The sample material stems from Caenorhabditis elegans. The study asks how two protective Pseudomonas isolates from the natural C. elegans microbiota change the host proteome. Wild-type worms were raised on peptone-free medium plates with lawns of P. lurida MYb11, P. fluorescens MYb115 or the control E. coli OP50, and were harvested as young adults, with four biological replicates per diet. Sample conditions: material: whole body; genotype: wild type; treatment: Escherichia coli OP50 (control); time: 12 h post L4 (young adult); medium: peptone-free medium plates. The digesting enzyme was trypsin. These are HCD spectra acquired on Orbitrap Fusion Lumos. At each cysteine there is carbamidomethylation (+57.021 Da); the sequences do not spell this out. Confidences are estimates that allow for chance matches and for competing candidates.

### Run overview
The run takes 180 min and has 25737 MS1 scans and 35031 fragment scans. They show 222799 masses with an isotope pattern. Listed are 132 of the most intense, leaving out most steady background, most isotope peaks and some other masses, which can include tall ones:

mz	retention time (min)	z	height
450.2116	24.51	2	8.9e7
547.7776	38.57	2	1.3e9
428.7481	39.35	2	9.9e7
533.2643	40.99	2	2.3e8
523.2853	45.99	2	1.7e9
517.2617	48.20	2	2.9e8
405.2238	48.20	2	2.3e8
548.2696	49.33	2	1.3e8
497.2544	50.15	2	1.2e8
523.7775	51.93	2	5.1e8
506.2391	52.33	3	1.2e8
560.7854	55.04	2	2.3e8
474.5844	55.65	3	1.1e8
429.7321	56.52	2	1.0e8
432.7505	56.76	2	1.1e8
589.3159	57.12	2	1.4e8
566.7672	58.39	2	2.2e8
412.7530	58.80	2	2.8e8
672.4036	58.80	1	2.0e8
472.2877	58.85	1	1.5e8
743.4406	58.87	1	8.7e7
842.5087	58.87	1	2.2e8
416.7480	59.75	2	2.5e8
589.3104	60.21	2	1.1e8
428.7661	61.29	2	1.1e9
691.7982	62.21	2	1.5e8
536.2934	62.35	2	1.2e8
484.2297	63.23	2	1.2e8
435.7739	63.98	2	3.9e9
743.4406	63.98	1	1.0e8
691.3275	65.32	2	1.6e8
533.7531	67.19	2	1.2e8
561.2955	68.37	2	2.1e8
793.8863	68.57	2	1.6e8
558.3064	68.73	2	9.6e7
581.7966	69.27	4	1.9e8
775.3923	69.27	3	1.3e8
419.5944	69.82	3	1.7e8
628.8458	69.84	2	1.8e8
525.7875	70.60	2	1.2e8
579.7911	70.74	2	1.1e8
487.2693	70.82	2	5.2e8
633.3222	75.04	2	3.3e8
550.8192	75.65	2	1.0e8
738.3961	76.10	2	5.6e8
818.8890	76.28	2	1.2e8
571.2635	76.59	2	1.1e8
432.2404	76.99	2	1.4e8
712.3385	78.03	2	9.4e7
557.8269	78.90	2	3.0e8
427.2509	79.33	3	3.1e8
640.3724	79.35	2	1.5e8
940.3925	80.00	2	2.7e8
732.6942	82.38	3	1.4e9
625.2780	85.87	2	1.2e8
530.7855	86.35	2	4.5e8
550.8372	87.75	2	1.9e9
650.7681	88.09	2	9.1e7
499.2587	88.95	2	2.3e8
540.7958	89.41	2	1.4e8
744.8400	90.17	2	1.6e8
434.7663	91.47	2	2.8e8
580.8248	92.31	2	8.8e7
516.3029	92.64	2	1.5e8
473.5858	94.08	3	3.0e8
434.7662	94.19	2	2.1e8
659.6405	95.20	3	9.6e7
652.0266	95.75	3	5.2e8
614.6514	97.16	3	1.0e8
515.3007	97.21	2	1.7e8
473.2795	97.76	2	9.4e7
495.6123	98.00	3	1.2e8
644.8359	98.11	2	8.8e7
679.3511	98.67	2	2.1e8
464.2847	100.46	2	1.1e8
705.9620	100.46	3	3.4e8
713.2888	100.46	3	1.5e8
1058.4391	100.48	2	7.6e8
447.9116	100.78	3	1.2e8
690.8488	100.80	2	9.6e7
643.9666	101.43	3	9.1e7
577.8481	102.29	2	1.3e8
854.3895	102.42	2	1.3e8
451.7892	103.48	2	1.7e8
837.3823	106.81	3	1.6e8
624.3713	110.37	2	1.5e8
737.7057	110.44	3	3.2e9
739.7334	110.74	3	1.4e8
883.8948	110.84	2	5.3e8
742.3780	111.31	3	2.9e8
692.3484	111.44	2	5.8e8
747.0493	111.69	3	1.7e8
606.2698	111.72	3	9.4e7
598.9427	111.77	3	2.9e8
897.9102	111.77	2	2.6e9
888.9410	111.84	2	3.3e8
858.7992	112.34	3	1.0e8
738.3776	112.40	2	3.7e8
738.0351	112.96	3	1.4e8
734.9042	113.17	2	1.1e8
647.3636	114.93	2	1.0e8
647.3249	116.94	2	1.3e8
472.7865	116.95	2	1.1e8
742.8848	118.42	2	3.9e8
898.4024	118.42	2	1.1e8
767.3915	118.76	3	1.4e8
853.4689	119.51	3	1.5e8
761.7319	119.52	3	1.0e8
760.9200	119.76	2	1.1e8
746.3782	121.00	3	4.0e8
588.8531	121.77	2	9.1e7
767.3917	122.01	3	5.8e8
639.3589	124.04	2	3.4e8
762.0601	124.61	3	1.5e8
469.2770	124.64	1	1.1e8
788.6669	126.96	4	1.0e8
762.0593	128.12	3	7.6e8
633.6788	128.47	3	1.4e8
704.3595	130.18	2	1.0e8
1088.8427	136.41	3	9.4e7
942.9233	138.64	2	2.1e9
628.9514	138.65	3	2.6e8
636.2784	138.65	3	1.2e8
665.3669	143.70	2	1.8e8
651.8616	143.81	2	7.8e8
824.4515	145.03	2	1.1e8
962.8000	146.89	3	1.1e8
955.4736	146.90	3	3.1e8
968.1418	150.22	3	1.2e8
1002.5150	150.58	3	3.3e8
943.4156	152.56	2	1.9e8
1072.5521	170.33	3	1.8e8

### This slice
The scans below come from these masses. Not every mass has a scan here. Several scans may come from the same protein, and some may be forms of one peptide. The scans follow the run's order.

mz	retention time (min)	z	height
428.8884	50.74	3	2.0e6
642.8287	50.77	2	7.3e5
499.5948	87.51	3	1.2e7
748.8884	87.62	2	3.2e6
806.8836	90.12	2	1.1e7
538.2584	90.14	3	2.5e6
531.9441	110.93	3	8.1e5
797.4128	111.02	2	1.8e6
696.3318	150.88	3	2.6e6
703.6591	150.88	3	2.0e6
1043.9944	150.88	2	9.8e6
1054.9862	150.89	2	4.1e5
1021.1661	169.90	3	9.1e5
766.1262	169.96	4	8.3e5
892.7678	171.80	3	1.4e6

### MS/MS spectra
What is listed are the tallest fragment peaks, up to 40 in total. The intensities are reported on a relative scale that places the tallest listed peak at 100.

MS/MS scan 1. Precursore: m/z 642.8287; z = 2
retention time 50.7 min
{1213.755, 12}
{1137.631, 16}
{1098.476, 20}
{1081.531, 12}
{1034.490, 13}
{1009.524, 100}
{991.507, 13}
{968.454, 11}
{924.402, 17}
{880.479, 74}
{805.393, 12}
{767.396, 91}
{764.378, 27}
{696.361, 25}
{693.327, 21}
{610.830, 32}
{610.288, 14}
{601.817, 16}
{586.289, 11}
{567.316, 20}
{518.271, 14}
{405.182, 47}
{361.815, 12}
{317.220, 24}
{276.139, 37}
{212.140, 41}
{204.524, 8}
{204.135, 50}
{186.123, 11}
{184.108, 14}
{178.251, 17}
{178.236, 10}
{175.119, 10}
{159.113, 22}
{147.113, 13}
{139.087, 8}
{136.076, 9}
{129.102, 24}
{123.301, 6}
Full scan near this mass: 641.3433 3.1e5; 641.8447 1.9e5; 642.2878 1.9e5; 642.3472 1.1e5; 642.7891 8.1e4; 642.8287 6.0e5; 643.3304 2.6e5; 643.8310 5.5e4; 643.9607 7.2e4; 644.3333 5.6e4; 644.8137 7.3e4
Best hit: M[+15.9949]KEIAESYLGK [confident]
From: Heat shock 70 kDa protein C (hsp-3, P27420)
Assigned peaks:
- 129.102: y1-H2O
- 136.076: Imm-Y
- 147.113: y1
- 186.123: y2-H2O
- 204.135: y2
- 212.140: b2-CH4SO
- 276.139: b2
- 317.220: y3
- 405.182: b3
- 518.271: b4
- 567.316: y5
- 610.830: precursor-CH4SO 2+
- 696.361: y6
- 767.396: y7
- 880.479: y8
- 991.507: y9-H2O
- 1009.524: y9
- 1081.531: b9
- 1137.631: y10

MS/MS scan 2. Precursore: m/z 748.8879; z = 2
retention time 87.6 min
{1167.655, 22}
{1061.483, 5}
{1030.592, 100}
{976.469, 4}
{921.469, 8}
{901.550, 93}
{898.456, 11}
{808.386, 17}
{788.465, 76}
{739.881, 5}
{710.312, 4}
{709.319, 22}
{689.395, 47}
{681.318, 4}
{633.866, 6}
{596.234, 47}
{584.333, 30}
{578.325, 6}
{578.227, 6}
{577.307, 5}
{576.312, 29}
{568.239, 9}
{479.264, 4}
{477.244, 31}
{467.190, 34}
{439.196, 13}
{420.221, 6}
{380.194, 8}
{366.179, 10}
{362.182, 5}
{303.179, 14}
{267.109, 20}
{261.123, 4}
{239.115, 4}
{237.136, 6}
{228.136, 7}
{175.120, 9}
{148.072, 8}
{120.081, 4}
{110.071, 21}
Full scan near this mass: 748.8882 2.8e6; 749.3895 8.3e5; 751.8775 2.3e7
Best hit: DDVHEIVLVGGSTR [confident]
From: Heat shock 70 kDa protein C (hsp-3, P27420)
Assigned peaks:
- 110.071: Imm-H
- 175.120: y1
- 237.136: internal VH
- 239.115: internal HE-CO
- 267.109: internal HE
- 362.182: internal HEI-H2O
- 366.179: internal VHE
- 380.194: internal HEI
- 420.221: y4
- 439.196: a4
- 467.190: b4
- 477.244: y5
- 479.264: internal VHEI
- 568.239: a5
- 576.312: y6
- 578.227: b5-H2O
- 584.333: y11 2+
- 596.234: b5
- 633.866: y12 2+
- 689.395: y7
- 709.319: b6
- 739.881: precursor-H2O 2+
- 788.465: y8
- 808.386: b7
- 901.550: y9
- 921.469: b8
- 1030.592: y10
- 1167.655: y11

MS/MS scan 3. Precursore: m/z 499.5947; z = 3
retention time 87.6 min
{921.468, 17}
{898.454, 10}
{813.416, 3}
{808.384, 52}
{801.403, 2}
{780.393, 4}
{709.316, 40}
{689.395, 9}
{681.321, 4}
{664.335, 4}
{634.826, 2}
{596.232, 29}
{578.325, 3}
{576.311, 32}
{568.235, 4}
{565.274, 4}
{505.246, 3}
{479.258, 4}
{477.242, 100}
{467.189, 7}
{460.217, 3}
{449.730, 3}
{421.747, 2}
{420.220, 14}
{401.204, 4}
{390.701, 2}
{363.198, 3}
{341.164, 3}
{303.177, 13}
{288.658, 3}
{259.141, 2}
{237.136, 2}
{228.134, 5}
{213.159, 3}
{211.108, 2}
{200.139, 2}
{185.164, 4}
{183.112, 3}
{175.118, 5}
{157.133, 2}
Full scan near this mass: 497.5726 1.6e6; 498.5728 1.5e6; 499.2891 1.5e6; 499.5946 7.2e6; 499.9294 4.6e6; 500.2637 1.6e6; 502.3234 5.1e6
The same neutral mass as scan 2, at another charge and at about the same time. Shared peaks include scan 2's b6, b7, b8, y1, y4, y5, y6 and y7.
Best hit: DDVHEIVLVGGSTR [confident]
From: Heat shock 70 kDa protein C (hsp-3, P27420)
Assigned peaks:
- 175.118: y1
- 185.164: internal IV-CO
- 213.159: internal IV
- 237.136: internal VH
- 259.141: y2-NH3
- 288.658: y6 2+
- 363.198: y3
- 420.220: y4
- 460.217: y5-NH3
- 467.189: b4
- 477.242: y5
- 568.235: a5
- 576.311: y6
- 596.232: b5
- 681.321: a6
- 689.395: y7
- 709.316: b6
- 780.393: a7
- 808.384: b7
- 921.468: b8

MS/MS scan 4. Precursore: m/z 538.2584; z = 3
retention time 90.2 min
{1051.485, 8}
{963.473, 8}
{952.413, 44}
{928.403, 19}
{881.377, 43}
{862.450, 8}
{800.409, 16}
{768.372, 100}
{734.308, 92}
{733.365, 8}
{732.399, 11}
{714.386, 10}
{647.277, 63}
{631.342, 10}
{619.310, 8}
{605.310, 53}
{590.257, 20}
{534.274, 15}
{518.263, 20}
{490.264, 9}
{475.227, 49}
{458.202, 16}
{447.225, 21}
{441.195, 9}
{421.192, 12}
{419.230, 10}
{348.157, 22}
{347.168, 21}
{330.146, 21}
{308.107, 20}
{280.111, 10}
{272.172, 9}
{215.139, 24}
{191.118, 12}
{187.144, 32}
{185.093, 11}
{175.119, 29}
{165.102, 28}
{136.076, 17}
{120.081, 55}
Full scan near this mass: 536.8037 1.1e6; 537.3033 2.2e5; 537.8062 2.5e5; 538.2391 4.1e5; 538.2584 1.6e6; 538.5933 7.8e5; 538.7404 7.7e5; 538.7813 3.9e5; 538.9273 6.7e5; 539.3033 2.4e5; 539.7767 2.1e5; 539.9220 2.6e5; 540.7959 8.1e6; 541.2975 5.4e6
Best hit: ITPSYVAFSGDQGDR [confident]
From: Heat shock 70 kDa protein C (hsp-3, P27420)
Assigned peaks:
- 120.081: Imm-F
- 136.076: Imm-Y
- 175.119: y1
- 185.093: internal PS
- 187.144: a2
- 215.139: b2
- 330.146: y3-NH3
- 347.168: y3
- 348.157: internal PSY
- 441.195: y8 2+
- 447.225: internal PSYV
- 458.202: y4-NH3
- 475.227: y4
- 518.263: internal PSYVA
- 590.257: y5
- 647.277: y6
- 714.386: b7-H2O
- 732.399: b7
- 734.308: y7
- 881.377: y8
- 952.413: y9
- 1051.485: y10

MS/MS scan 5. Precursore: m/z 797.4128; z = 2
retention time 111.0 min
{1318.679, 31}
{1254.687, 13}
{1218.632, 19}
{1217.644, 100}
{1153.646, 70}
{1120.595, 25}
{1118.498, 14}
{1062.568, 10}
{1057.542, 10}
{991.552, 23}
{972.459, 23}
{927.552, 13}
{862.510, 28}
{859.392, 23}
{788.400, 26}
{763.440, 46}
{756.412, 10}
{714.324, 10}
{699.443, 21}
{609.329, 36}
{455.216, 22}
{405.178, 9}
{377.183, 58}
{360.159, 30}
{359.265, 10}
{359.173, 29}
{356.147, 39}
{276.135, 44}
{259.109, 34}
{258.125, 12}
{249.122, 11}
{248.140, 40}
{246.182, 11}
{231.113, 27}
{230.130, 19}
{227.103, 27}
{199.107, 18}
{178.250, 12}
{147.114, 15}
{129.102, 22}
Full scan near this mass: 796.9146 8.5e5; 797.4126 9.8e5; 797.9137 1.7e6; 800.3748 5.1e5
Best hit: QFTPEEVSAM[+15.9949]VLVK [confident]
From: Heat shock 70 kDa protein C (hsp-3, P27420)
Assigned peaks:
- 129.102: y1-H2O
- 147.114: y1
- 199.107: internal TP
- 227.103: internal PE
- 231.113: internal FT-H2O
- 246.182: y2
- 248.140: a2
- 249.122: internal FT
- 258.125: b2-H2O
- 259.109: b2-NH3
- 276.135: b2
- 356.147: internal PEE
- 359.173: b3-H2O
- 359.265: y3
- 360.159: b3-NH3
- 377.183: b3
- 455.216: internal PEEV
- 609.329: y11 2+
- 699.443: y7-CH4SO
- 763.440: y7
- 862.510: y8
- 927.552: y9-CH4SO
- 991.552: y9
- 1120.595: y10
- 1153.646: y11-CH4SO
- 1217.644: y11

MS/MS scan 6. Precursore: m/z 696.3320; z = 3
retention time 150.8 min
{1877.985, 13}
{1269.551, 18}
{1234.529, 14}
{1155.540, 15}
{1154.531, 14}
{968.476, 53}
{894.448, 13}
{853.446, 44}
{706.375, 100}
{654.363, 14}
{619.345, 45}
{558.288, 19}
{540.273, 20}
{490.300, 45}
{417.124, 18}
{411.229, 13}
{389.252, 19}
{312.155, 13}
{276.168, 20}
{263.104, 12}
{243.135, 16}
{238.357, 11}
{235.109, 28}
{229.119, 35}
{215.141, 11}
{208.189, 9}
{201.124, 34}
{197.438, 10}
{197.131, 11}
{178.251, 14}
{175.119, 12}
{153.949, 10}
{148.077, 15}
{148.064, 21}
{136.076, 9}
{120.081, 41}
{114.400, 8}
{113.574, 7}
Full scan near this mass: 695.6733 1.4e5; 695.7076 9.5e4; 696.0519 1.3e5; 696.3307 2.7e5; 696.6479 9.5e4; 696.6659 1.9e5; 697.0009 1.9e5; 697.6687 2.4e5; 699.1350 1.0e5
Best hit: VEIESLFDGEDFSETLTR [confident]
From: Heat shock 70 kDa protein C (hsp-3, P27420)
Assigned peaks:
- 120.081: Imm-F
- 175.119: y1
- 197.131: internal TL-H2O
- 201.124: a2
- 215.141: internal TL
- 229.119: b2
- 235.109: internal FS
- 243.135: internal EI
- 263.104: internal FD
- 276.168: y2
- 389.252: y3
- 417.124: internal DGED
- 490.300: y4
- 540.273: b5-H2O
- 619.345: y5
- 706.375: y6
- 853.446: y7
- 968.476: y8
- 1154.531: y10
- 1155.540: y10 isotope
- 1269.551: y11

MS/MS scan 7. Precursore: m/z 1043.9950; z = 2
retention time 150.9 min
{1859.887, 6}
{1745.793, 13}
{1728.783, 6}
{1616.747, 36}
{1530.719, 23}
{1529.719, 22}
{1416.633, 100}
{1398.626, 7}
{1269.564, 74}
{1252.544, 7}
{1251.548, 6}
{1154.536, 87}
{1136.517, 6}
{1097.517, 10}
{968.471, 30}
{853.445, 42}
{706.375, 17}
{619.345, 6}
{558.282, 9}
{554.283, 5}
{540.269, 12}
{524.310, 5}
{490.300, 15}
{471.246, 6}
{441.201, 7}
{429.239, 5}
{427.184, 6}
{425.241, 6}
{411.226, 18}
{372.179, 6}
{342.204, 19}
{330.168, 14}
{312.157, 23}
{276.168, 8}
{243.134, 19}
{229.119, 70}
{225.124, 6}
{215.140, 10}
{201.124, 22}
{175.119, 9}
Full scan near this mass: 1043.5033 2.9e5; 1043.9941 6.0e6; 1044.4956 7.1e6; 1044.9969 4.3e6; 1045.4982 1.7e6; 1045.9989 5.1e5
The same neutral mass as scan 6, at another charge and at about the same time. The peaks in common include scan 6's y2, y4, y5, y6, y7, y8, y10 and y11.
Best hit: VEIESLFDGEDFSETLTR [confident]
From: Heat shock 70 kDa protein C (hsp-3, P27420)
Assigned peaks:
- 175.119: y1
- 201.124: a2
- 215.140: internal TL
- 225.124: internal EI-H2O
- 229.119: b2
- 243.134: internal EI
- 276.168: y2
- 312.157: internal IES-H2O
- 330.168: internal IES
- 342.204: b3
- 372.179: internal EIE
- 471.246: b4
- 490.300: y4
- 540.269: b5-H2O
- 558.282: b5
- 619.345: y5
- 706.375: y6
- 853.445: y7
- 968.471: y8
- 1097.517: y9
- 1136.517: y10-H2O
- 1154.536: y10
- 1251.548: y11-H2O
- 1252.544: y11-NH3
- 1269.564: y11
- 1398.626: y12-H2O
- 1416.633: y12
- 1529.719: y13
- 1530.719: y13 isotope
- 1616.747: y14
- 1745.793: y15

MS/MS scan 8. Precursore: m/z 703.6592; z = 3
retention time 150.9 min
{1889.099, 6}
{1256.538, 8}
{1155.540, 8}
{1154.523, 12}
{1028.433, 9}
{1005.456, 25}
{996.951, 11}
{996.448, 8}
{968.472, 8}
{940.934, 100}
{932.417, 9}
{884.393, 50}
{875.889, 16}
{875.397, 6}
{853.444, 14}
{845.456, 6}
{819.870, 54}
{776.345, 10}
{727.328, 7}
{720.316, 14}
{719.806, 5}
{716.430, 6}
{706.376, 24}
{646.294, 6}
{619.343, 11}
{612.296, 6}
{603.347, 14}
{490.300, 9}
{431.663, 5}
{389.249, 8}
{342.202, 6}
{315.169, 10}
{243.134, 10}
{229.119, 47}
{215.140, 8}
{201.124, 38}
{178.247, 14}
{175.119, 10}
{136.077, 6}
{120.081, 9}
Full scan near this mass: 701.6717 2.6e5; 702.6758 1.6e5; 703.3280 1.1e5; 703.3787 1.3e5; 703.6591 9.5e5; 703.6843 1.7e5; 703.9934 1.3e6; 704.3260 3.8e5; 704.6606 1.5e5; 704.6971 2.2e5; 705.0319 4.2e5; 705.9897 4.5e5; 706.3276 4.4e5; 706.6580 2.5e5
Compared with scan 7, this peptide measures about 21.98 Da heavier. Shared peaks include scan 7's b2, b3, y1, y4, y5, y6, y7 and y8.
Best hit: VEIESLFDGEDFSETLTR and a sodium ion in place of a proton (+21.982 Da), position not fixed by the fragments [probable]
From: Heat shock 70 kDa protein C (hsp-3, P27420)
Assigned peaks:
- 120.081: Imm-F
- 175.119: y1
- 201.124: a2
- 215.140: internal TL
- 229.119: b2
- 243.134: internal EI
- 342.202: b3
- 389.249: y3
- 490.300: y4
- 619.343: y5
- 706.376: y6
- 719.806: y12 2+
- 819.870: y14 2+
- 853.444: y7
- 884.393: y15 2+
- 932.417: y16-NH3 2+
- 940.934: y16 2+
- 968.472: y8
- 996.448: y17-H2O 2+
- 996.951: y17-H2O 2+ isotope
- 1005.456: y17 2+
- 1256.538: b11

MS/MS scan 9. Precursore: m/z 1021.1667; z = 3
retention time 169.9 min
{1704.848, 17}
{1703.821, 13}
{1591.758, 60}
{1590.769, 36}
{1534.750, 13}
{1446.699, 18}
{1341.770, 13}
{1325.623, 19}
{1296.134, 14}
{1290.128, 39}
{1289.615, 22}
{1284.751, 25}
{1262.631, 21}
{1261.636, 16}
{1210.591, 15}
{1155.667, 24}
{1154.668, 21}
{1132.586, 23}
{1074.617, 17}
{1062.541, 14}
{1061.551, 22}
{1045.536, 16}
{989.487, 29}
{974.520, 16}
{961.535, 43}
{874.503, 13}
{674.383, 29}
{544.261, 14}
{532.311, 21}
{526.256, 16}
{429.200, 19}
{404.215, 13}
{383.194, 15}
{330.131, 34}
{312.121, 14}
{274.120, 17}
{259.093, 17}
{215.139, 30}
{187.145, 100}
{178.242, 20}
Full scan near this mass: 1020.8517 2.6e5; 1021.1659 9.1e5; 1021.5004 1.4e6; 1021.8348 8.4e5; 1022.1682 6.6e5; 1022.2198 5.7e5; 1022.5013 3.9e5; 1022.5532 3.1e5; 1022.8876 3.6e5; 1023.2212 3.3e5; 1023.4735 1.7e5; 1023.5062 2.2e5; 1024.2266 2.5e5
Best hit: TIEEAVEEAISWLGSNAEASAEELKEQK [probable]
From: Heat shock 70 kDa protein C (hsp-3, P27420)
Assigned peaks:
- 187.145: a2
- 215.139: b2
- 312.121: internal EEA-H2O
- 330.131: internal EEA
- 404.215: y3
- 429.200: internal EEAV
- 526.256: b5-H2O
- 532.311: y4
- 544.261: b5
- 974.520: y8
- 1045.536: y19 2+
- 1061.551: y9
- 1132.586: y10
- 1261.636: y11
- 1262.631: y11 isotope
- 1446.699: y13
- 1590.769: y15

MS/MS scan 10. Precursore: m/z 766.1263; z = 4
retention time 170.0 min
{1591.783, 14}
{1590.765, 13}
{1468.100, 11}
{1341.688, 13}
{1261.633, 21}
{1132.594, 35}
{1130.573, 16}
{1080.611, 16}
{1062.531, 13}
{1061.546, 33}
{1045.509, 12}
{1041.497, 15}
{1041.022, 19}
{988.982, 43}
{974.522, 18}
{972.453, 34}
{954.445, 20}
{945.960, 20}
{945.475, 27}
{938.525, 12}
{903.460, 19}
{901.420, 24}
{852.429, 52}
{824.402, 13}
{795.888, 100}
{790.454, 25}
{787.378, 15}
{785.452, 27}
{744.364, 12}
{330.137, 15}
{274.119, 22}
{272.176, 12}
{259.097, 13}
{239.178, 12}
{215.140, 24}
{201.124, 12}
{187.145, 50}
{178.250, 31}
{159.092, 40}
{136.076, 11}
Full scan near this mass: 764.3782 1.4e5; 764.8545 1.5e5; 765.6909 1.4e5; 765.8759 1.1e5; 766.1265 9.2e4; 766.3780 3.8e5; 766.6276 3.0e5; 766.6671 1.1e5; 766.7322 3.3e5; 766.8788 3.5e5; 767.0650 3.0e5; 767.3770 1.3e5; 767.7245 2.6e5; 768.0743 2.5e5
The same neutral mass as scan 9, in a different charge state and at about the same time. Recurring here: that scan's b2, y8, y9, y10, y11 and y15.
Best hit: TIEEAVEEAISWLGSNAEASAEELKEQK [probable]
From: Heat shock 70 kDa protein C (hsp-3, P27420)
Assigned peaks:
- 159.092: Imm-W
- 187.145: a2
- 201.124: internal IS
- 215.140: b2
- 274.119: internal SW
- 787.378: y15-NH3 2+
- 795.888: y15 2+
- 852.429: y16 2+
- 901.420: b8
- 945.475: y17 2+
- 954.445: b9-H2O
- 972.453: b9
- 974.522: y8
- 988.982: y18 2+
- 1045.509: y19 2+
- 1061.546: y9
- 1132.594: y10
- 1261.633: y11
- 1590.765: y15

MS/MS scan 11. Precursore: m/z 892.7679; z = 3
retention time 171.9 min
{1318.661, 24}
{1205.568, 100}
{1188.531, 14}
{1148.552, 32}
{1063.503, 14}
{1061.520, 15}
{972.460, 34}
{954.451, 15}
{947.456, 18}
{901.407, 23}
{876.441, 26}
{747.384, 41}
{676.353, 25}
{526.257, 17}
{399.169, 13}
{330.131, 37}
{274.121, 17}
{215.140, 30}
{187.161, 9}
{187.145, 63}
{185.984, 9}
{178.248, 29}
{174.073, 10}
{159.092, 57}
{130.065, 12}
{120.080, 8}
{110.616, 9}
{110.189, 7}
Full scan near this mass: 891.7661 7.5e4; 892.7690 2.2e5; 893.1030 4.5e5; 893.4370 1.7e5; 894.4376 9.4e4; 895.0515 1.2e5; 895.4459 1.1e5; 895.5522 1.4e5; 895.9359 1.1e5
Against scan 10, the neutral mass is about 385.19 Da lighter. Shared peaks include scan 10's b2, b8 and b9. Shifted by that mass: that scan's y9 to 676.353 (y6 here), y10 to 747.384 (y7 here), y11 to 876.441 (y8 here), y15 to 1205.568 (y12 here).
Best hit: TIEEAVEEAISWLGSNAEASAEELK [probable]
From: Heat shock 70 kDa protein C (hsp-3, P27420)
Assigned peaks:
- 159.092: Imm-W
- 187.145: a2
- 215.140: b2
- 274.121: internal SW
- 330.131: internal EEA
- 526.257: b5-H2O
- 676.353: y6
- 747.384: y7
- 876.441: y8
- 901.407: b8
- 947.456: y9
- 954.451: b9-H2O
- 972.460: b9
- 1061.520: y10
- 1148.552: y11
- 1188.531: y12-NH3
- 1205.568: y12
- 1318.661: y13

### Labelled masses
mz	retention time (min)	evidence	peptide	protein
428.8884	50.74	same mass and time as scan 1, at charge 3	M[+15.9949]KEIAESYLGK	hsp-3
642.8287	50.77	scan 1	M[+15.9949]KEIAESYLGK	hsp-3
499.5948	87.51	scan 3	DDVHEIVLVGGSTR	hsp-3
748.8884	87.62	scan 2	DDVHEIVLVGGSTR	hsp-3
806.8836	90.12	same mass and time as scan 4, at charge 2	ITPSYVAFSGDQGDR	hsp-3
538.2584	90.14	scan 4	ITPSYVAFSGDQGDR	hsp-3
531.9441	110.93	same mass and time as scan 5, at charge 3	QFTPEEVSAM[+15.9949]VLVK	hsp-3
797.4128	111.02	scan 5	QFTPEEVSAM[+15.9949]VLVK	hsp-3
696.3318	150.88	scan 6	VEIESLFDGEDFSETLTR	hsp-3
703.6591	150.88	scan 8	VEIESLFDGEDFSETLTR plus a sodium ion in place of a proton (+21.982 Da), site not determined	hsp-3
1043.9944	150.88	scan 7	VEIESLFDGEDFSETLTR	hsp-3
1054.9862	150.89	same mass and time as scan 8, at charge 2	VEIESLFDGEDFSETLTR with a sodium ion in place of a proton (+21.982 Da); the site is not settled	hsp-3
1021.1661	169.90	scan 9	TIEEAVEEAISWLGSNAEASAEELKEQK	hsp-3
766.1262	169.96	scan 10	TIEEAVEEAISWLGSNAEASAEELKEQK	hsp-3
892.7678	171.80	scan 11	TIEEAVEEAISWLGSNAEASAEELK	hsp-3

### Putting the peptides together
- Scans 1, 2, 3, 4, 5, 6, 7, 8, 9, 10 and 11: 7 peptides of Heat shock 70 kDa protein C (hsp-3, P27420). These scans cover residues 66-80, 144-168, 312-329, 359-372 and 598-625 of its 661 residues.